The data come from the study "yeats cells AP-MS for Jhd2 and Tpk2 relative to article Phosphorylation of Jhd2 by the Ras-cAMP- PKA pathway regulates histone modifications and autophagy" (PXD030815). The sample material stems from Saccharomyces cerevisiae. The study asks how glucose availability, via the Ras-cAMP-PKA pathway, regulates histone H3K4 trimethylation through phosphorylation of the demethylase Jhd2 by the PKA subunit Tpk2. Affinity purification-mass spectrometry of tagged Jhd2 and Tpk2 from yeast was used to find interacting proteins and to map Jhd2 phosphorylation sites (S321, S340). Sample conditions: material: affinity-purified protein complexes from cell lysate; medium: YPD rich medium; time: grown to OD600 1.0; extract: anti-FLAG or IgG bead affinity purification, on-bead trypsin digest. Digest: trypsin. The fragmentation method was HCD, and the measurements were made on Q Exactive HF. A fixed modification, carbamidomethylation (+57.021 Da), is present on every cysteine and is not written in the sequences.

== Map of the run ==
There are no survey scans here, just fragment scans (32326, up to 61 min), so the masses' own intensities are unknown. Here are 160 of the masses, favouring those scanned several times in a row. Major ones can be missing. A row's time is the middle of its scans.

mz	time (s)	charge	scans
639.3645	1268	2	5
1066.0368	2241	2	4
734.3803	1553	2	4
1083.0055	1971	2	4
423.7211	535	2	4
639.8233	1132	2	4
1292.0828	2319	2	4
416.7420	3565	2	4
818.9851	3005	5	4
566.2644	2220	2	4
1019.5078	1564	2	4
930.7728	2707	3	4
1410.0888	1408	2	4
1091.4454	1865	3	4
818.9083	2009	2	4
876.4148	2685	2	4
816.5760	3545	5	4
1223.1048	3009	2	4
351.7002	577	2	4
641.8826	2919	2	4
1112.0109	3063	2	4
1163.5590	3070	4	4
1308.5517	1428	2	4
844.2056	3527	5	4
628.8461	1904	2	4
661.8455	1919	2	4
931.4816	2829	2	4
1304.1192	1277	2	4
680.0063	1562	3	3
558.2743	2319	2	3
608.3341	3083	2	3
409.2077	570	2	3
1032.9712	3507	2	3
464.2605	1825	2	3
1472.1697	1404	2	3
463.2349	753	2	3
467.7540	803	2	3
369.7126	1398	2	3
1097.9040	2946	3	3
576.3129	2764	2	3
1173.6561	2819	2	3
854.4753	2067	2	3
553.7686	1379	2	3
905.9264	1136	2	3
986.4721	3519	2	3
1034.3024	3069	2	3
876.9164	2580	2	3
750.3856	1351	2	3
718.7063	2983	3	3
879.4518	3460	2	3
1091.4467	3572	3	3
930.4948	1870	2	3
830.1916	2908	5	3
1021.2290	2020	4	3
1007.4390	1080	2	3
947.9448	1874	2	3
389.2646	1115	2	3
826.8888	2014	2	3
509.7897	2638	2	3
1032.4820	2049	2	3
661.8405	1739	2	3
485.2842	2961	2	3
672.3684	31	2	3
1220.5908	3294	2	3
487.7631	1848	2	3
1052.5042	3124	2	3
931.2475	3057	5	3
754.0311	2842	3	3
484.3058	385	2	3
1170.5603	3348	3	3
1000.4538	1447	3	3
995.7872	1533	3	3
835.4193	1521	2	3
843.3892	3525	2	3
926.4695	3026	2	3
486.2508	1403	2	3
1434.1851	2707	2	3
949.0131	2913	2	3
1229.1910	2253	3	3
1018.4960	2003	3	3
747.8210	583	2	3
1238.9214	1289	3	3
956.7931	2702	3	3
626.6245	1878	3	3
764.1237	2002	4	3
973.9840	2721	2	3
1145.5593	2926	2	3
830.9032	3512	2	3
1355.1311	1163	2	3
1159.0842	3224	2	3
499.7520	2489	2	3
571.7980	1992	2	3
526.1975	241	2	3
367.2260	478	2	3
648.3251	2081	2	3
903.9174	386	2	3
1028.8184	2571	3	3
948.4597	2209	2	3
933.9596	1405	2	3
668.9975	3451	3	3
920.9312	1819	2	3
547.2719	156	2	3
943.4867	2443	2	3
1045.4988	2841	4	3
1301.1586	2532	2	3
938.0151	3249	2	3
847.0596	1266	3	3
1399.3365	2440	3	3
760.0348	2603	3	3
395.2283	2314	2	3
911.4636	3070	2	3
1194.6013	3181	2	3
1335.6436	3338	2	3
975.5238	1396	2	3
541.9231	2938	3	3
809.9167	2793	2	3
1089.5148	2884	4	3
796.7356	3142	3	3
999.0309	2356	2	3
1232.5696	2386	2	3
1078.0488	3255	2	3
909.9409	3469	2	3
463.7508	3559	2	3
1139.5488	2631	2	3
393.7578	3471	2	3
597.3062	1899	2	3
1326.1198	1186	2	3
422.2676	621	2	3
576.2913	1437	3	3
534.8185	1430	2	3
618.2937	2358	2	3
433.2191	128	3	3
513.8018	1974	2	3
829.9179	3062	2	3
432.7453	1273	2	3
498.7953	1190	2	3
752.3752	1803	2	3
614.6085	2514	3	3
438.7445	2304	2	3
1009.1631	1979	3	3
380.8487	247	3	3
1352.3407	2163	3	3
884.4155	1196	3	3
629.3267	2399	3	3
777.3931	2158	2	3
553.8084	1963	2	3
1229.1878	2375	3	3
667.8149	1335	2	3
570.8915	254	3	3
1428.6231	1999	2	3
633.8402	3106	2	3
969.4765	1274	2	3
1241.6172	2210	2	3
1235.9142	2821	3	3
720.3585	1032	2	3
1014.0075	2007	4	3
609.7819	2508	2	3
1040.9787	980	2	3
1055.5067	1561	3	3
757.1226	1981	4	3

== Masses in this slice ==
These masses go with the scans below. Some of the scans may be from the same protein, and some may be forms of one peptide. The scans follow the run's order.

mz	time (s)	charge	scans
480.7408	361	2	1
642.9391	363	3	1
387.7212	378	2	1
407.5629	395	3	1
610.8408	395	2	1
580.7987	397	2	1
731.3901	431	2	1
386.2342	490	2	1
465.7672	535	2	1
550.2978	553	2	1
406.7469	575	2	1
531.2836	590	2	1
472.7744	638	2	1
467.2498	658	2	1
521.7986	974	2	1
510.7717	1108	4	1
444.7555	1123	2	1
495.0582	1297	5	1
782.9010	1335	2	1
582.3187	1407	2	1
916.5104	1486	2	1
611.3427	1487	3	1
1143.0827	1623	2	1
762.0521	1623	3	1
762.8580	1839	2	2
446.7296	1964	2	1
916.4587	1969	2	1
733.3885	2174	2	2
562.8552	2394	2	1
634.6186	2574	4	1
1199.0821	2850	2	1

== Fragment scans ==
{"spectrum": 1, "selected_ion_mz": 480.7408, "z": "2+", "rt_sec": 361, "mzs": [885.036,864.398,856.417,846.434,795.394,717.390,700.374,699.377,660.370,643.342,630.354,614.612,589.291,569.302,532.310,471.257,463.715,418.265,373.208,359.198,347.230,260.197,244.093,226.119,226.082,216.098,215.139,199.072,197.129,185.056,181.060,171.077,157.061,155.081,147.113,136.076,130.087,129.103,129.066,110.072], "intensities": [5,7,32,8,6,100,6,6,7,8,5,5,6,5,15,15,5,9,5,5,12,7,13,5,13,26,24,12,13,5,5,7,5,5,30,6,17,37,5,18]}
Fragment ions: {"129.103": "y1-H2O", "130.087": "y1-NH3", "147.113": "y1", "216.098": "a2", "226.082": "b2-H2O", "244.093": "b2", "260.197": "y2", "347.230": "y3", "359.198": "y7++", "418.265": "y4", "532.310": "y5", "643.342": "y6-NH3", "660.370": "y6", "699.377": "y7-H2O", "717.390": "y7", "846.434": "y8"}
Proposed sequence: NEGQNASIK - 99%
From: Fructose-bisphosphate aldolase (FBA1, P14540)

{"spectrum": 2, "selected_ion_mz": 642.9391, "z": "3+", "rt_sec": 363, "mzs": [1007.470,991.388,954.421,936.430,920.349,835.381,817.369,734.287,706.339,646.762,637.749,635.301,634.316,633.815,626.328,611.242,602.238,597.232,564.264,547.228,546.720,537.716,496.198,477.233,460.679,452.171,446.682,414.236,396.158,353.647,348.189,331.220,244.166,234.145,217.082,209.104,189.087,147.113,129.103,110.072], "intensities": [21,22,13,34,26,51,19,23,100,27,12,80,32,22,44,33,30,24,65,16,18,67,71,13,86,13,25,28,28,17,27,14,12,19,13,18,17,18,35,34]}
Fragment ions: {"110.072": "Imm-H", "129.103": "y1-H2O", "147.113": "y1", "189.087": "a2", "217.082": "b2", "234.145": "y2", "348.189": "y3", "396.158": "b7++", "452.171": "b8-NH3++", "460.679": "b8++", "477.233": "y4", "496.198": "b9++", "537.716": "b10-H2O++", "546.720": "b10++", "564.264": "y5", "597.232": "b5", "602.238": "b11-H2O++", "611.242": "b11++", "635.301": "y6", "646.762": "b12++", "706.339": "y7", "734.287": "b6", "817.369": "y8-H2O", "835.381": "y8", "920.349": "b8", "936.430": "y9", "991.388": "b9", "1007.470": "y10"}
Proposed sequence: DTNHEHGEATEAASENSK - 99%
From: Uncharacterized protein YFR016C (YFR016C, P43597)

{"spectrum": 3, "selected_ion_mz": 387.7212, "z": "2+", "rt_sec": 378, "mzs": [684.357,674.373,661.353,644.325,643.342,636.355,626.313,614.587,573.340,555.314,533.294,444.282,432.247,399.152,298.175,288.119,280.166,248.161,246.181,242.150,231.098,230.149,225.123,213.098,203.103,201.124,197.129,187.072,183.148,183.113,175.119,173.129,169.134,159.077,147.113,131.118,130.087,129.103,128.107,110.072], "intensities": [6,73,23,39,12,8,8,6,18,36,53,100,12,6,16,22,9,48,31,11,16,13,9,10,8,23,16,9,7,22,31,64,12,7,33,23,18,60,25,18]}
Fragment ions: {"129.103": "y1-H2O", "130.087": "y1-NH3", "147.113": "y1", "225.123": "b2-NH3", "242.150": "b2", "246.181": "y2", "288.119": "internal TGE", "432.247": "y4", "533.294": "y5", "643.342": "y6-H2O", "644.325": "y6-NH3", "661.353": "y6"}
Proposed sequence: IQTGEVK - 99%
From: ATP-dependent 6-phosphofructokinase subunit alpha (PFK1, P16861)

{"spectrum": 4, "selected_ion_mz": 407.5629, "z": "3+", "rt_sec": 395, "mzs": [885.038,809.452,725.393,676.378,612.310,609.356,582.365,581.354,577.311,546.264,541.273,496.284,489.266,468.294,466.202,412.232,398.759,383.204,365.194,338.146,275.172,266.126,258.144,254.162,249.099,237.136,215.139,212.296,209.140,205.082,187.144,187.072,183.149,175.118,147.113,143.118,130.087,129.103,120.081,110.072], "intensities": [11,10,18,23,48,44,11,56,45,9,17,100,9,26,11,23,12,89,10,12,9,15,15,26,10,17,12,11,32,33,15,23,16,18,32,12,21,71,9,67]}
Fragment ions: {"110.072": "Imm-H", "129.103": "y1-H2O", "130.087": "y1-NH3", "147.113": "y1", "237.136": "b2-NH3", "254.162": "b2", "258.144": "y2-NH3", "266.126": "internal HQ", "275.172": "y2", "338.146": "internal AEH", "365.194": "b3-H2O", "383.204": "b3", "412.232": "y3", "466.202": "internal AEHQ", "468.294": "a4", "496.284": "b4", "541.273": "y4", "612.310": "y5", "725.393": "y6", "809.452": "b7"}
Proposed sequence: RPEILAEHQK - 99%
From: Fructose-bisphosphate aldolase (FBA1, P14540)

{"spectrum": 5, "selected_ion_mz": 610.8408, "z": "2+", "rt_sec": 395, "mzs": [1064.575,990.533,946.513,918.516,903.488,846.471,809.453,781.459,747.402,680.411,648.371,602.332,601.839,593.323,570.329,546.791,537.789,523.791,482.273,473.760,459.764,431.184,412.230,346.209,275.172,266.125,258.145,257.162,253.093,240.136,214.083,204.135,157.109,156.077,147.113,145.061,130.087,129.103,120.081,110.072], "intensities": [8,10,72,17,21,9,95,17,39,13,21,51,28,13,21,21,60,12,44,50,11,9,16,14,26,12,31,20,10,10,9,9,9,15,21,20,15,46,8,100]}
Same neutral mass as scan 4, at another charge and at about the same time. Shared peaks include scan 4's b7, y1, y2 and y3.
Fragment ions: {"110.072": "Imm-H", "129.103": "y1-H2O", "130.087": "y1-NH3", "147.113": "y1", "257.162": "y2-H2O", "258.145": "y2-NH3", "266.125": "internal HQ", "275.172": "y2", "412.230": "y3", "473.760": "b8++", "523.791": "y9-H2O++", "537.789": "b9++", "601.839": "parent-H2O++", "602.332": "parent-NH3++", "680.411": "b6", "781.459": "a7", "809.453": "b7", "918.516": "a8", "946.513": "b8", "1064.575": "y9"}
Proposed sequence: RPEILAEHQK - 99%
From: Fructose-bisphosphate aldolase (FBA1, P14540)

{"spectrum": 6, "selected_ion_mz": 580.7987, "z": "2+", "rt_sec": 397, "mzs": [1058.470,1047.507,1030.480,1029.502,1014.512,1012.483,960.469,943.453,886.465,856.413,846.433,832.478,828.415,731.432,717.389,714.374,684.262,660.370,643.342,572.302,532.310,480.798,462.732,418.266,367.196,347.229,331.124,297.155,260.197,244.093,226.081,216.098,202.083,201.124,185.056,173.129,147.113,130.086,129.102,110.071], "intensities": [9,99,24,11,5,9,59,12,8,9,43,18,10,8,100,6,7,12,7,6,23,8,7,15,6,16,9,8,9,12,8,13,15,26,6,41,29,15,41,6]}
Compared with scan 1, the neutral mass is about 200.12 Da heavier. The peaks in common include that scan's y1, y2, y3, y4, y5, y6, y7 and y8.
Fragment ions: {"129.102": "y1-H2O", "130.086": "y1-NH3", "147.113": "y1", "173.129": "a2", "201.124": "b2", "202.083": "internal SN", "216.098": "internal NE-CO", "226.081": "internal NE-H2O", "244.093": "internal NE", "260.197": "y2", "297.155": "b3-H2O", "331.124": "internal SNE", "347.229": "y3", "418.266": "y4", "532.310": "y5", "643.342": "y6-NH3", "660.370": "y6", "717.389": "y7", "828.415": "y8-H2O", "846.433": "y8", "943.453": "y9-NH3", "960.469": "y9", "1029.502": "y10-H2O", "1030.480": "y10-NH3", "1047.507": "y10"}
Proposed sequence: ISNEGQNASIK - 99%
From: Fructose-bisphosphate aldolase (FBA1, P14540)

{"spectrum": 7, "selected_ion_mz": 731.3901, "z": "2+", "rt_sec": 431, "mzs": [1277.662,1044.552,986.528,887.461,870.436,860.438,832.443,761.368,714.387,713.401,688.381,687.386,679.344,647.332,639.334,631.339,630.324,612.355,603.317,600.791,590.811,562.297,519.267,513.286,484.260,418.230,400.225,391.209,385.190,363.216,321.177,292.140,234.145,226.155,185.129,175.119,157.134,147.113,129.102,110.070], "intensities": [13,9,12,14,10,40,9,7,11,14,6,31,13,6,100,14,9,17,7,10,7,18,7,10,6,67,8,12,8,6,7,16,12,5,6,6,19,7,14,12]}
Fragment ions: {"110.070": "Imm-H", "129.102": "y1-H2O", "147.113": "y1", "157.134": "a2", "185.129": "b2", "234.145": "y2", "292.140": "internal PGH", "321.177": "y3", "391.209": "internal PGHV", "418.230": "y4", "519.267": "internal PGHVQ", "562.297": "y11++", "590.811": "y12++", "630.324": "y13-H2O++", "631.339": "y7", "639.334": "y13++", "870.436": "y9-NH3", "887.461": "y9", "986.528": "y10", "1044.552": "b11", "1277.662": "y13"}
Proposed sequence: AIPGHVQQGGVPSSK - 90%
From: ATP-dependent 6-phosphofructokinase subunit alpha (PFK1, P16861)

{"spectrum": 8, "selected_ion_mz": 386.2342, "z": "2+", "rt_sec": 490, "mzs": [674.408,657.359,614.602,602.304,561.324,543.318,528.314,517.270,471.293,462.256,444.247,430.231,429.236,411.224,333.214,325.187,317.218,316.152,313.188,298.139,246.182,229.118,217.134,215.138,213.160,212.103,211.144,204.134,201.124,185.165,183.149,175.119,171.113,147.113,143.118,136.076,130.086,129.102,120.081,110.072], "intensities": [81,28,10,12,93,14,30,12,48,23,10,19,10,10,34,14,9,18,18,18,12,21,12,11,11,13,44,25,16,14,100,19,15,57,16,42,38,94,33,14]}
Fragment ions: {"129.102": "y1-H2O", "130.086": "y1-NH3", "147.113": "y1", "183.149": "a2", "185.165": "internal LV-CO", "201.124": "internal VE-CO", "211.144": "b2", "213.160": "internal LV", "229.118": "internal VE", "246.182": "y2", "298.139": "internal VES-H2O", "316.152": "internal VES", "333.214": "y3", "429.236": "internal LVES", "444.247": "y4-H2O", "462.256": "y4", "543.318": "y5-H2O", "561.324": "y5", "674.408": "y6"}
Proposed sequence: PLVESVK - 99%
From: ATP-dependent 6-phosphofructokinase subunit alpha (PFK1, P16861)

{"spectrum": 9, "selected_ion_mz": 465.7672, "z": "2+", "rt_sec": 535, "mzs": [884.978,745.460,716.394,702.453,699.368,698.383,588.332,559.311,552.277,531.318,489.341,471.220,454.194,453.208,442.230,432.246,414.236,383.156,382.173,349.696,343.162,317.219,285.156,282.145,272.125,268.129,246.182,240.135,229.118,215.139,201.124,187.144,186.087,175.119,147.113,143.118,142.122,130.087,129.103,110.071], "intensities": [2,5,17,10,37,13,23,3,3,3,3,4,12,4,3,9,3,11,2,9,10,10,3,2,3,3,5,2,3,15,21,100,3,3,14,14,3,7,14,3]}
Fragment ions: {"129.103": "y1-H2O", "130.087": "y1-NH3", "147.113": "y1", "186.087": "internal QG", "187.144": "a2", "215.139": "b2", "246.182": "y2", "272.125": "internal GVD", "285.156": "internal QGV", "317.219": "y3", "343.162": "internal GVDA", "349.696": "y7-H2O++", "414.236": "y4-H2O", "432.246": "y4", "531.318": "y5", "588.332": "y6", "698.383": "y7-H2O", "699.368": "y7-NH3", "716.394": "y7"}
Proposed sequence: TLQGVDAVK - 99%
From: ATP-dependent 6-phosphofructokinase subunit alpha (PFK1, P16861)

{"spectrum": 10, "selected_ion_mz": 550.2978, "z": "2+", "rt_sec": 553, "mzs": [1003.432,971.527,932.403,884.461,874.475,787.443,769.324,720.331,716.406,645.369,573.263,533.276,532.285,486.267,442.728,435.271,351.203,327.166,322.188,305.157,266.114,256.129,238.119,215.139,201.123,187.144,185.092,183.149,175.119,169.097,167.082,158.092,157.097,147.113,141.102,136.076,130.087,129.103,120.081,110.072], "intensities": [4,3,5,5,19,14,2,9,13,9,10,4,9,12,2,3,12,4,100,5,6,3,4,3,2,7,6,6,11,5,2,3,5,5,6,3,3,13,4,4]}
Fragment ions: {"158.092": "y1-NH3", "175.119": "y1", "238.119": "internal APS-H2O", "256.129": "internal APS", "327.166": "internal APSA", "486.267": "y10++", "532.285": "y5", "645.369": "y6", "716.406": "y7", "787.443": "y8", "874.475": "y9", "971.527": "y10"}
Proposed sequence: GAPSAALNAATR - 99%
From: ATP-dependent 6-phosphofructokinase subunit alpha (PFK1, P16861)

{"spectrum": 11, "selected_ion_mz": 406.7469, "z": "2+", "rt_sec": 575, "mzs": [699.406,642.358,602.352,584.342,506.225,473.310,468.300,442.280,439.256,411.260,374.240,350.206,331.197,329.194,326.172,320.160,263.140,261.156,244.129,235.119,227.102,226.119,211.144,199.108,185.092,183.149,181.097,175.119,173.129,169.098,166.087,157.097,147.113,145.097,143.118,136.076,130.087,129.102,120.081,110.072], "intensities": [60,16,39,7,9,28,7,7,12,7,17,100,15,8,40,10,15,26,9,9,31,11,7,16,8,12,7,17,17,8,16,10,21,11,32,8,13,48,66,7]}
Fragment ions: {"129.102": "y1-H2O", "130.087": "y1-NH3", "147.113": "y1", "183.149": "a2", "199.108": "internal PE-CO", "211.144": "b2", "227.102": "internal PE", "244.129": "y2-NH3", "261.156": "y2", "326.172": "internal PEV", "350.206": "y6++", "374.240": "y3", "411.260": "a4", "439.256": "b4", "473.310": "y4", "584.342": "y5-H2O", "602.352": "y5", "699.406": "y6"}
Proposed sequence: IPEVINK - 98%
From: Small ribosomal subunit protein eS1B (RPS1B, P23248) (or a close relative)

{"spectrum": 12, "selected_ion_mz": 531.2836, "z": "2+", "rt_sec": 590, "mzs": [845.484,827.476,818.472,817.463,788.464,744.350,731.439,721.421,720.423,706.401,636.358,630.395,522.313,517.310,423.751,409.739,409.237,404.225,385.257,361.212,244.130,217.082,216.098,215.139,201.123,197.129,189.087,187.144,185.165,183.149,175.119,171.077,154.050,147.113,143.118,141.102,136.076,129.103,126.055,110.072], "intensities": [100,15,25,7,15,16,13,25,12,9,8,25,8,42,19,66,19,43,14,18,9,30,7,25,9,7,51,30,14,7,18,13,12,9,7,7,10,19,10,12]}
Fragment ions: {"175.119": "y1", "187.144": "internal TL-CO", "189.087": "a2", "197.129": "internal TL-H2O", "215.139": "internal TL", "216.098": "internal GGT", "217.082": "b2", "404.225": "y4", "517.310": "y5", "630.395": "y6", "731.439": "y7", "788.464": "y8", "827.476": "y9-H2O", "845.484": "y9"}
Proposed sequence: SEGGTLIGTAR - 99%
From: ATP-dependent 6-phosphofructokinase subunit alpha (PFK1, P16861)

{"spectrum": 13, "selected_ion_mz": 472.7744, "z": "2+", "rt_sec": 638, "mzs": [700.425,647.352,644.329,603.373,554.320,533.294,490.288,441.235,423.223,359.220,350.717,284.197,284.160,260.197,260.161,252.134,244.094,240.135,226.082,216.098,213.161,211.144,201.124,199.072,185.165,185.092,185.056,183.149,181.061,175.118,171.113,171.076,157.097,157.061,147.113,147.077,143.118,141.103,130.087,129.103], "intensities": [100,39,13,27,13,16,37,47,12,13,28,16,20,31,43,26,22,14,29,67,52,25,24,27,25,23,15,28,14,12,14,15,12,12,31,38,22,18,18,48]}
Fragment ions: {"129.103": "y1-H2O", "130.087": "y1-NH3", "143.118": "a2", "147.113": "y1", "171.113": "b2", "284.197": "b3", "533.294": "y5", "644.329": "y6-NH3"}
Proposed sequence: GLIQTGEVK - 55%; NQVLTELK - 10%; other - 35%
Different peptides fit this precursor.
From: ATP-dependent 6-phosphofructokinase subunit alpha (PFK1, P16861), if the peptide is right

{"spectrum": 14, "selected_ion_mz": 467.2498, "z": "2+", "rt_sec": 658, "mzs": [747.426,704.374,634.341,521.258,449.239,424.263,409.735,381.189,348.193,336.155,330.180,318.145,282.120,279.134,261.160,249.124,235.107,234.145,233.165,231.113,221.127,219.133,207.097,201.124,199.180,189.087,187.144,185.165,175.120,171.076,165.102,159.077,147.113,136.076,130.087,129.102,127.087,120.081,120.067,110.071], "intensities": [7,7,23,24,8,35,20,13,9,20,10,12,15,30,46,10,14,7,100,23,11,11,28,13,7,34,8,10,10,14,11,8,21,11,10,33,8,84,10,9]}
Fragment ions: {"129.102": "y1-H2O", "130.087": "y1-NH3", "147.113": "y1", "159.077": "a2", "234.145": "y2", "521.258": "y5", "634.341": "y6", "747.426": "y7"}
Proposed sequence: ADIISEASK - 90%
From: ATP-dependent 6-phosphofructokinase subunit alpha (PFK1, P16861)

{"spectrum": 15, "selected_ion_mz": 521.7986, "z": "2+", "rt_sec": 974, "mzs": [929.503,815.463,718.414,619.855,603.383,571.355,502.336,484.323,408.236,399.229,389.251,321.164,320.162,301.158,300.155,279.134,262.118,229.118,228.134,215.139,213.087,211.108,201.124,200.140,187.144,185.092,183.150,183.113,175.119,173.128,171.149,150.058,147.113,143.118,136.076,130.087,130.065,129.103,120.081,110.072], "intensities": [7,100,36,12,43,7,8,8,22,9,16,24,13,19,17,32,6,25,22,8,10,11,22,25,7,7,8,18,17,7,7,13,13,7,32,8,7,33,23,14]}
Fragment ions: {"175.119": "y1", "185.092": "internal PD-CO", "187.144": "internal TI-CO", "200.140": "a2", "211.108": "b2-NH3", "213.087": "internal PD", "215.139": "internal TI", "228.134": "b2", "389.251": "y3", "399.229": "y7-H2O++", "408.236": "y7++", "484.323": "y4-H2O", "502.336": "y4", "603.383": "y5", "718.414": "y6", "815.463": "y7", "929.503": "y8"}
Proposed sequence: INPDTITIR - 99%
From: C-1-tetrahydrofolate synthase, mitochondrial (MIS1, P09440)

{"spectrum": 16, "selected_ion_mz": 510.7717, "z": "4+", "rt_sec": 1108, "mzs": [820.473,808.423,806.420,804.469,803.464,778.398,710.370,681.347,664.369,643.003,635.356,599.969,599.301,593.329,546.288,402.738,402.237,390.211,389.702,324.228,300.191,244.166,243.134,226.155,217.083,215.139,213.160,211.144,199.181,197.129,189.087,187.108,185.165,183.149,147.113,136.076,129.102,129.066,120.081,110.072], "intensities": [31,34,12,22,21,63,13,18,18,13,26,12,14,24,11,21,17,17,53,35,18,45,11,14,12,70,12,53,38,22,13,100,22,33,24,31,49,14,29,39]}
Fragment ions: {"110.072": "Imm-H", "120.081": "Imm-F", "129.102": "y1-H2O", "136.076": "Imm-Y", "147.113": "y1", "199.181": "a2", "226.155": "y2-H2O", "244.166": "y2", "593.329": "y10++", "635.356": "y5", "643.003": "y16+++", "710.370": "y12++", "820.473": "y7"}
Proposed sequence: LLEQHYAEHVGKPFFPK - 90%
From: Nucleoside diphosphate kinase (YNK1, P36010)

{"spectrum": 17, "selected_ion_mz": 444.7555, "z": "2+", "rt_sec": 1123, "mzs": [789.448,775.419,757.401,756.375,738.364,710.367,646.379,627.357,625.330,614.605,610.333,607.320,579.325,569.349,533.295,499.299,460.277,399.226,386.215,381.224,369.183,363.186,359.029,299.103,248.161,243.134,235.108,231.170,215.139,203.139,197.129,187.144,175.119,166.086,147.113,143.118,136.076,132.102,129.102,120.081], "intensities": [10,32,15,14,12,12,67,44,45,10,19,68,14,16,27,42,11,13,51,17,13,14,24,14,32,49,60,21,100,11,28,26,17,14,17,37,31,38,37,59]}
Fragment ions: {"129.102": "y1-H2O", "147.113": "y1", "215.139": "a2", "243.134": "b2", "248.161": "y2", "363.186": "y3", "399.226": "internal LGLD", "533.295": "y5", "646.379": "y6", "757.401": "y7-H2O", "775.419": "y7"}
Proposed sequence: IELGLDTK - 99%
From: ATP-dependent 6-phosphofructokinase subunit alpha (PFK1, P16861)

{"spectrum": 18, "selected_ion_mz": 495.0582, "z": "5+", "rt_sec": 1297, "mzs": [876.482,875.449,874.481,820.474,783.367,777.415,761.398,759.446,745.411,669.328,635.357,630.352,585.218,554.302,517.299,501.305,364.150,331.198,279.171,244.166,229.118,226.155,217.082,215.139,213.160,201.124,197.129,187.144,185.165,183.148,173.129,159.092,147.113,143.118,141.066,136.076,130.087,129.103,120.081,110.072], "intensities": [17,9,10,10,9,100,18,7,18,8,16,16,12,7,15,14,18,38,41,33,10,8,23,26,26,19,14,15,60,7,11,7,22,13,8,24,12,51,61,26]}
Fragment ions: {"110.072": "Imm-H", "120.081": "Imm-F", "129.103": "y1-H2O", "130.087": "y1-NH3", "136.076": "Imm-Y", "147.113": "y1", "226.155": "y2-H2O", "244.166": "y2", "364.150": "internal YAE", "635.357": "y5", "820.474": "y7"}
Proposed sequence: ADDKLLEQHYAEHVGKPFFPK selected as M+2 - 60%; other - 40%
From: Nucleoside diphosphate kinase (YNK1, P36010), if the peptide is right

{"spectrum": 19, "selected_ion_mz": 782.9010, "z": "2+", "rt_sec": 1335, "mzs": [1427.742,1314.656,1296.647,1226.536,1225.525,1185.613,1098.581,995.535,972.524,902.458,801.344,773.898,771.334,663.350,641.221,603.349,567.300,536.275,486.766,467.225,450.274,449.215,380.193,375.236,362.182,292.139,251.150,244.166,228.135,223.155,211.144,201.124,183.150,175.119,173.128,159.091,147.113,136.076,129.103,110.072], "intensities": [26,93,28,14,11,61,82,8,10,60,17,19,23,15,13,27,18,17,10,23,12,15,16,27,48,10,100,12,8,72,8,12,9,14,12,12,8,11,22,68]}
Fragment ions: {"110.072": "Imm-H", "173.128": "internal IS-CO", "175.119": "y1", "201.124": "internal IS", "223.155": "a2", "251.150": "b2", "362.182": "b3-H2O", "375.236": "y3", "380.193": "b3", "449.215": "b4-H2O", "467.225": "b4", "603.349": "y5", "663.350": "b6", "773.898": "parent-H2O++", "902.458": "y8", "1098.581": "y10", "1185.613": "y11", "1296.647": "y12-H2O", "1314.656": "y12", "1427.742": "y13"}
Proposed sequence: HLESPVPSDIDISR - 99%
From: C-1-tetrahydrofolate synthase, mitochondrial (MIS1, P09440)

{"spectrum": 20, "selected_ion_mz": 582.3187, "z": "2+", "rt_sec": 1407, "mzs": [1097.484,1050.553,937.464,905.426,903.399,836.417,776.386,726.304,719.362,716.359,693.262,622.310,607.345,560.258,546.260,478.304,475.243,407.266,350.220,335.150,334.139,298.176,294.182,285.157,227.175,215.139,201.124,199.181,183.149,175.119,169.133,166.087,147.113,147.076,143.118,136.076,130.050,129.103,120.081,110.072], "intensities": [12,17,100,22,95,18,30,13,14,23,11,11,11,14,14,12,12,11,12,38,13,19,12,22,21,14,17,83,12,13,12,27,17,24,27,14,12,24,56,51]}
Fragment ions: {"120.081": "Imm-F", "129.103": "y1-H2O", "147.113": "y1", "199.181": "a2", "227.175": "b2", "294.182": "y2", "407.266": "y3", "478.304": "y4", "607.345": "y5", "836.417": "y7", "937.464": "y8", "1050.553": "y9"}
Proposed sequence: IITNDEALFK - 99%
From: ATP-dependent 6-phosphofructokinase subunit alpha (PFK1, P16861)

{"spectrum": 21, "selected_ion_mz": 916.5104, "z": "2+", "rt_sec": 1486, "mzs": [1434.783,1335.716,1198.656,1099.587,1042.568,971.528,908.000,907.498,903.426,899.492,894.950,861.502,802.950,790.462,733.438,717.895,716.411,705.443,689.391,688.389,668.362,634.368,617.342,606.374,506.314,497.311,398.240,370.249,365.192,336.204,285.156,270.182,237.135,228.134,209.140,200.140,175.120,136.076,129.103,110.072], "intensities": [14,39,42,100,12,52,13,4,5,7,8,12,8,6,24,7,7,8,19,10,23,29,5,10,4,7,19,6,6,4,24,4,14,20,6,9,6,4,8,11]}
Relative to scan 10, the neutral mass is about 732.43 Da heavier. The peaks in common include scan 10's y1, y7 and y10.
Fragment ions: {"110.072": "Imm-H", "175.120": "y1", "200.140": "a2", "209.140": "internal VH-CO", "228.134": "b2", "237.135": "internal VH", "270.182": "internal GIV", "285.156": "b3", "336.204": "internal VHV", "365.192": "internal HVGA", "370.249": "a4", "398.240": "b4", "497.311": "b5", "606.374": "a6", "617.342": "b6-NH3", "634.368": "b6", "668.362": "y14++", "705.443": "a7", "716.411": "y7", "717.895": "y15++", "733.438": "b7", "790.462": "b8", "802.950": "y17++", "861.502": "b9", "907.498": "parent-H2O++", "908.000": "parent-NH3++", "971.528": "y10", "1042.568": "y11", "1099.587": "y12", "1198.656": "y13", "1335.716": "y14", "1434.783": "y15"}
Proposed sequence: NIGIVHVGAPSAALNAATR - 99%
From: ATP-dependent 6-phosphofructokinase subunit alpha (PFK1, P16861)

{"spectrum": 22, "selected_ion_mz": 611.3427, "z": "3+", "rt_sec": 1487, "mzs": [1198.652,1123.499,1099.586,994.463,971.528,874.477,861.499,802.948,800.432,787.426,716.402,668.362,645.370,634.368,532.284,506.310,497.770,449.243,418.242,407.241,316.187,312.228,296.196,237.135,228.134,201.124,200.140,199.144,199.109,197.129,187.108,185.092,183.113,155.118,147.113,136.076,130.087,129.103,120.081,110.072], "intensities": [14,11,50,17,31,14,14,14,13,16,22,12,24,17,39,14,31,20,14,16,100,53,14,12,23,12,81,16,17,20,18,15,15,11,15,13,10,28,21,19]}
The same neutral mass as scan 21, at another charge and at about the same time. Recurring here: scan 21's b6, b9, y7, y10, y12, y13, y14++ and y17++.
Fragment ions: {"110.072": "Imm-H", "185.092": "internal PS", "200.140": "a2", "228.134": "b2", "237.135": "internal VH", "407.241": "internal GIVH", "418.242": "y4", "532.284": "y5", "634.368": "b6", "645.370": "y6", "668.362": "y14++", "716.402": "y7", "802.948": "y17++", "861.499": "b9", "874.477": "y9", "971.528": "y10", "1099.586": "y12", "1198.652": "y13"}
Proposed sequence: NIGIVHVGAPSAALNAATR - 99%
From: ATP-dependent 6-phosphofructokinase subunit alpha (PFK1, P16861)

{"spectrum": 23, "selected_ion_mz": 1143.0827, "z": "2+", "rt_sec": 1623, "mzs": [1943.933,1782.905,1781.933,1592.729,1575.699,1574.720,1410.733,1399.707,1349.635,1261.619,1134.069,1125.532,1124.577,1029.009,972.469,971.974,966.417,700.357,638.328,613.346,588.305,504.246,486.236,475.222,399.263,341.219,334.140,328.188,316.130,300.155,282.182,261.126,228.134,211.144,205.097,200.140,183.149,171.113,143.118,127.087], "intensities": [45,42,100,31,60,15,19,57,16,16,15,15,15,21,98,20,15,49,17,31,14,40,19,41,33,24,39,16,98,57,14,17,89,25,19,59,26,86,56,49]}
Fragment ions: no ion series assigned
Proposed sequence: unknown

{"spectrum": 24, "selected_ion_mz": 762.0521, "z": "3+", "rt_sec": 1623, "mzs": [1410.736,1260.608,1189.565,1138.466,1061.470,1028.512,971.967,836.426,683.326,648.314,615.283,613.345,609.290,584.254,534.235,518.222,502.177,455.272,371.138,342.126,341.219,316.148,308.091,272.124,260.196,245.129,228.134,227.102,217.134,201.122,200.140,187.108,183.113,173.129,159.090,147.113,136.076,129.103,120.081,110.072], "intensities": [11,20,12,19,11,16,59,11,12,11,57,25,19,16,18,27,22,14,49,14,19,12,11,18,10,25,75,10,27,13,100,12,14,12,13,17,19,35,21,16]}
Fragment ions: {"129.103": "y1-H2O", "147.113": "y1", "200.140": "a2", "228.134": "b2", "341.219": "b3", "502.177": "internal EDQE", "584.254": "internal PEDLE", "648.314": "y17+++", "683.326": "internal PEDLEV", "971.967": "y17++", "1028.512": "y18++", "1061.470": "y9", "1189.565": "y10", "1260.608": "y11"}
Proposed sequence: NIIPEDLEVAKEDQEGEQVK selected as M+1 - 90%
From: Uncharacterized protein YFR016C (YFR016C, P43597)

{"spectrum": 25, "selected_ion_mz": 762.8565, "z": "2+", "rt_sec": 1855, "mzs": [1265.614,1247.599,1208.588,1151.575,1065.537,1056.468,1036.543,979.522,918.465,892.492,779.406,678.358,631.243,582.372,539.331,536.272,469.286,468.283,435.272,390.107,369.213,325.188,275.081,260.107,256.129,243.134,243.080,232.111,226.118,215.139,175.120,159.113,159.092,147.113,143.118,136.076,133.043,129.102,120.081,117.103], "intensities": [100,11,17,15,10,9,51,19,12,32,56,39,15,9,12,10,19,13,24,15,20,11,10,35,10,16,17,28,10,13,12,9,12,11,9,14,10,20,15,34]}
Fragment ions: {"120.081": "Imm-F", "133.043": "Imm-C(cam)", "175.120": "y1", "215.139": "internal LT", "232.111": "a2", "260.107": "b2", "275.081": "internal CGG", "390.107": "internal CGGD", "435.272": "y3", "678.358": "y6", "779.406": "y7", "892.492": "y8", "979.522": "y9", "1036.543": "y10", "1151.575": "y11", "1208.588": "y12", "1247.599": "y13-H2O", "1265.614": "y13"}
Proposed sequence: VCGGDGSLTGADLFR - 99%
From: ATP-dependent 6-phosphofructokinase subunit alpha (PFK1, P16861) (or a close relative)

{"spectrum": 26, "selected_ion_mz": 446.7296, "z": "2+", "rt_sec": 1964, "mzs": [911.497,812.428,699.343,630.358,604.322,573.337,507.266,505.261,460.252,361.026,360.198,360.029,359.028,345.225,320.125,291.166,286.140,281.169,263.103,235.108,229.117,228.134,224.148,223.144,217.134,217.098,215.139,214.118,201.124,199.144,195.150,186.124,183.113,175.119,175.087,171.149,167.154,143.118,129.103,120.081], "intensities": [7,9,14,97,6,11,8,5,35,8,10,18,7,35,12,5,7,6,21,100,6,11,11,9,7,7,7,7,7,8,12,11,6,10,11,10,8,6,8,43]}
Fragment ions: {"120.081": "Imm-F", "175.119": "y1", "201.124": "internal ID-CO", "229.117": "internal ID", "235.108": "a2", "263.103": "b2", "286.140": "internal GID", "320.125": "b3", "345.225": "y3", "460.252": "y4", "573.337": "y5", "630.358": "y6"}
Proposed sequence: DFGIDLGR - 99%
From: Nucleoside diphosphate kinase (YNK1, P36010)

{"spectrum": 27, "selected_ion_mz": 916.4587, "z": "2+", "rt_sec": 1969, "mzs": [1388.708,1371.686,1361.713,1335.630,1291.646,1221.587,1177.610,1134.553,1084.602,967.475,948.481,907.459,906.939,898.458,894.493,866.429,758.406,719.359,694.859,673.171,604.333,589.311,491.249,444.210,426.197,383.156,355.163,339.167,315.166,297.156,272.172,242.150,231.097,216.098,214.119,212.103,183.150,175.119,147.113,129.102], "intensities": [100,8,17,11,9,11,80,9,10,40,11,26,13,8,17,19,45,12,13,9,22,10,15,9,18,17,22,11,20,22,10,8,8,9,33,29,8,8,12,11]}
Fragment ions: {"129.102": "y1-H2O", "147.113": "y1", "212.103": "internal PN", "214.119": "b2", "216.098": "internal NT", "231.097": "internal TE", "297.156": "b3-H2O", "315.166": "b3", "426.197": "b4-H2O", "444.210": "b4", "491.249": "y4", "589.311": "y10++", "604.333": "y5", "694.859": "y12++", "719.359": "y6", "866.429": "y7", "907.459": "parent-H2O++", "948.481": "b9-H2O", "967.475": "y8", "1177.610": "y10", "1291.646": "y11", "1371.686": "y12-NH3", "1388.708": "y12"}
Proposed sequence: VNTEPNPITFDLTNEK - 99%
From: Rho GDP-dissociation inhibitor (RDI1, Q12434)

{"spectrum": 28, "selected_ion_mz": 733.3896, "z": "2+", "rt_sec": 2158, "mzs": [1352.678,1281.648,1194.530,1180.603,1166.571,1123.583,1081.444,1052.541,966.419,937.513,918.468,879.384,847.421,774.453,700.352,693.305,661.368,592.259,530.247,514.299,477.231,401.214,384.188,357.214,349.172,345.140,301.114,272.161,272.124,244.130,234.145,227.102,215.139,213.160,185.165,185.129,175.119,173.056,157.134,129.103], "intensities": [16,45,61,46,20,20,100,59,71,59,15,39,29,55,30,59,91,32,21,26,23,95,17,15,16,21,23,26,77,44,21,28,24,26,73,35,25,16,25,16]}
Fragment ions: {"157.134": "a2", "175.119": "y1", "185.129": "b2", "345.140": "internal TGAD", "384.188": "y3-NH3", "401.214": "y3", "514.299": "y4", "661.368": "y5", "774.453": "y6", "937.513": "y7", "1052.541": "y8", "1123.583": "y9", "1180.603": "y10", "1281.648": "y11", "1352.678": "y12"}
Proposed sequence: IATGADYIFIPER - 99%
From: ATP-dependent 6-phosphofructokinase subunit alpha (PFK1, P16861)

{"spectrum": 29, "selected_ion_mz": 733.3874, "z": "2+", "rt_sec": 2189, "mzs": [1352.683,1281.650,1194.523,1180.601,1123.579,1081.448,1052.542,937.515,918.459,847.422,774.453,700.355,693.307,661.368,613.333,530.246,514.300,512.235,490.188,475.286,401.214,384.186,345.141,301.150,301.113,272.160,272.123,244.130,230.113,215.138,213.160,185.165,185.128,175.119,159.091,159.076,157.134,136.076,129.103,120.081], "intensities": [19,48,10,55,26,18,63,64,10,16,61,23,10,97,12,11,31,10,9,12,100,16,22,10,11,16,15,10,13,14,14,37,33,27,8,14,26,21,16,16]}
The same precursor as scan 28. The peaks in common include that scan's y5, y6, y7, y8, y9, y10, y11 and y12.
Fragment ions: {"120.081": "Imm-F", "136.076": "Imm-Y", "157.134": "a2", "159.076": "internal TG", "175.119": "y1", "185.128": "b2", "230.113": "internal ATG", "301.150": "internal ATGA", "345.141": "internal TGAD", "384.186": "y3-NH3", "401.214": "y3", "514.300": "y4", "661.368": "y5", "774.453": "y6", "937.515": "y7", "1052.542": "y8", "1123.579": "y9", "1180.601": "y10", "1281.650": "y11", "1352.683": "y12"}
Proposed sequence: IATGADYIFIPER - 99%
From: ATP-dependent 6-phosphofructokinase subunit alpha (PFK1, P16861)

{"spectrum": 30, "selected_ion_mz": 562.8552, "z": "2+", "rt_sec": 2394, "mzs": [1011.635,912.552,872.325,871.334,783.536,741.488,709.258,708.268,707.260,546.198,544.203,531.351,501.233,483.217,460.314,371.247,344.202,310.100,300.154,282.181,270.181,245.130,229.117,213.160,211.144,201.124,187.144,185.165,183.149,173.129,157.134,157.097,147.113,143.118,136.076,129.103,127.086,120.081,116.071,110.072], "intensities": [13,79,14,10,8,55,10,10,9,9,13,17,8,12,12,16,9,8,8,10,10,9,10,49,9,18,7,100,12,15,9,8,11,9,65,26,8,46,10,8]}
Fragment ions: {"129.103": "y1-H2O", "147.113": "y1", "157.097": "internal VG", "173.129": "internal SL-CO", "183.149": "internal PI-CO", "185.165": "a2", "201.124": "internal SL", "211.144": "internal PI", "213.160": "b2", "270.181": "b3", "282.181": "internal PIA", "371.247": "y7++", "460.314": "y4", "531.351": "y5", "741.488": "y7", "912.552": "y9"}
Proposed sequence: IVGNPIASLLK - 99%
From: C-1-tetrahydrofolate synthase, mitochondrial (MIS1, P09440)

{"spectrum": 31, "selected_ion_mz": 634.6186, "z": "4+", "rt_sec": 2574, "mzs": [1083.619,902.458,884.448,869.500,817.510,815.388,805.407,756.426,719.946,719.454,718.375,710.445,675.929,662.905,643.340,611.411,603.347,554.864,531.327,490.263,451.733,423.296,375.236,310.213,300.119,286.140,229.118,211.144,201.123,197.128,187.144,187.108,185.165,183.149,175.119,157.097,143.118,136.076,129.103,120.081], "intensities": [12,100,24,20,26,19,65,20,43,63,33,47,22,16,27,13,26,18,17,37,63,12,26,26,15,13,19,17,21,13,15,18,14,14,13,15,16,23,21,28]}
Compared with scan 19, this peptide measures about 970.66 Da heavier. Recurring here: scan 19's y1, y3, y5 and y8.
Fragment ions: {"175.119": "y1", "183.149": "a2", "197.128": "internal PV", "201.123": "internal IS", "211.144": "b2", "229.118": "internal DI", "300.119": "internal PSD", "310.213": "b3", "375.236": "y3", "423.296": "b4", "451.733": "y8++", "490.263": "y4", "554.864": "b10++", "603.347": "y5", "611.411": "b11++", "675.929": "b12++", "710.445": "b13-H2O++", "718.375": "y6", "805.407": "y7", "817.510": "b15++", "884.448": "y8-H2O", "902.458": "y8"}
Proposed sequence: LPVIKPLPLHLESPVPSDIDISR - 99%
From: C-1-tetrahydrofolate synthase, mitochondrial (MIS1, P09440)

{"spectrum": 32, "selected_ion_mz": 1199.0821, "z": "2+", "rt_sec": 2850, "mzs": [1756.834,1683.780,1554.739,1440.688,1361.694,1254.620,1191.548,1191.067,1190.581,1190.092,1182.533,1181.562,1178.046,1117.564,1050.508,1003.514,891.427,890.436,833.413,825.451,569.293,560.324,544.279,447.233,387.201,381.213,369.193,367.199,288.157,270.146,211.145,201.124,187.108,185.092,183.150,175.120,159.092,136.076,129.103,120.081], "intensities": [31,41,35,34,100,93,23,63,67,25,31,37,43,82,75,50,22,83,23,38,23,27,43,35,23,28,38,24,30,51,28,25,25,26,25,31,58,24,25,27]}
Fragment ions: {"159.092": "Imm-W", "175.120": "y1", "201.124": "b2", "369.193": "b3-H2O", "387.201": "b3", "447.233": "y4", "560.324": "y5", "833.413": "y8", "890.436": "y9", "1003.514": "y10", "1117.564": "y11", "1190.092": "parent-H2O++", "1190.581": "parent-NH3++", "1254.620": "y12", "1440.688": "y13", "1554.739": "y14", "1683.780": "y15"}
Proposed sequence: LSWIDVENWHNLGGSEIGTNR - 99%
From: ATP-dependent 6-phosphofructokinase subunit alpha (PFK1, P16861)

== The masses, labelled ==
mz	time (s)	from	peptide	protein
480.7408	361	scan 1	NEGQNASIK	FBA1
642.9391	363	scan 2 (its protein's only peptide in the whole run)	DTNHEHGEATEAASENSK	YFR016C (rests on one peptide)
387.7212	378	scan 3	IQTGEVK	PFK1
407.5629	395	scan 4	RPEILAEHQK	FBA1
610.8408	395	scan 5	RPEILAEHQK	FBA1
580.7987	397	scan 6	ISNEGQNASIK	FBA1
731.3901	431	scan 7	AIPGHVQQGGVPSSK	PFK1
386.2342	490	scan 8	PLVESVK	PFK1
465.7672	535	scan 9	TLQGVDAVK	PFK1
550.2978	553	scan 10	GAPSAALNAATR	PFK1
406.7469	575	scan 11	IPEVINK	RPS1B (or a close relative)
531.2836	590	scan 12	SEGGTLIGTAR	PFK1
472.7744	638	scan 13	GLIQTGEVK (uncertain)	PFK1, if the peptide is right
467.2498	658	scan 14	ADIISEASK	PFK1
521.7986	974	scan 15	INPDTITIR	MIS1
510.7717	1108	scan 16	LLEQHYAEHVGKPFFPK	YNK1
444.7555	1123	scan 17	IELGLDTK	PFK1
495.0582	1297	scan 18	ADDKLLEQHYAEHVGKPFFPK selected as M+2 (uncertain)	YNK1, if the peptide is right
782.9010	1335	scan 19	HLESPVPSDIDISR	MIS1
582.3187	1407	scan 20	IITNDEALFK	PFK1
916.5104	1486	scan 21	NIGIVHVGAPSAALNAATR	PFK1
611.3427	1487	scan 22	NIGIVHVGAPSAALNAATR	PFK1
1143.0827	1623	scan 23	unknown	-
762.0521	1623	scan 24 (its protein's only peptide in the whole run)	NIIPEDLEVAKEDQEGEQVK selected as M+1	YFR016C (rests on one peptide)
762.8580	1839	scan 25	VCGGDGSLTGADLFR	PFK1 (or a close relative)
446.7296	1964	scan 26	DFGIDLGR	YNK1
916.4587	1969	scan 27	VNTEPNPITFDLTNEK	RDI1
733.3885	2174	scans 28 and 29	IATGADYIFIPER	PFK1
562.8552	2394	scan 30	IVGNPIASLLK	MIS1
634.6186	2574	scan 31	LPVIKPLPLHLESPVPSDIDISR	MIS1
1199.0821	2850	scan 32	LSWIDVENWHNLGGSEIGTNR	PFK1

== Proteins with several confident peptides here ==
- Scans 1, 4, 5 and 6: 3 peptides of Fructose-bisphosphate aldolase (FBA1, P14540). These scans cover residues 75-85 and 237-246 of its 359 residues.
- Scans 2 and 24: 2 peptides of Uncharacterized protein YFR016C (YFR016C, P43597). These scans cover residues 589-608 and 775-792 of its 1233 residues.
- Scans 3, 7, 8, 9, 10, 12, 14, 17, 20, 21, 22, 25, 28, 29 and 32: 13 peptides of ATP-dependent 6-phosphofructokinase subunit alpha (PFK1, P16861). These scans cover residues 15-24, 268-278, 305-319, 411-423, 475-482, 504-512, 537-543, 595-613, 637-643, 645-665, 839-847 and 855-869 of its 987 residues. 1 of the peptides could also come from a close relative. Scan 13 may belong here too.
- Scans 15, 19, 30 and 31: 4 peptides of C-1-tetrahydrofolate synthase, mitochondrial (MIS1, P09440). These scans cover residues 205-215, 330-352 and 552-560 of its 975 residues.
- Scans 16 and 26: 2 peptides of Nucleoside diphosphate kinase (YNK1, P36010). These scans cover residues 48-64 and 108-115 of its 153 residues. Scan 18 may belong here too.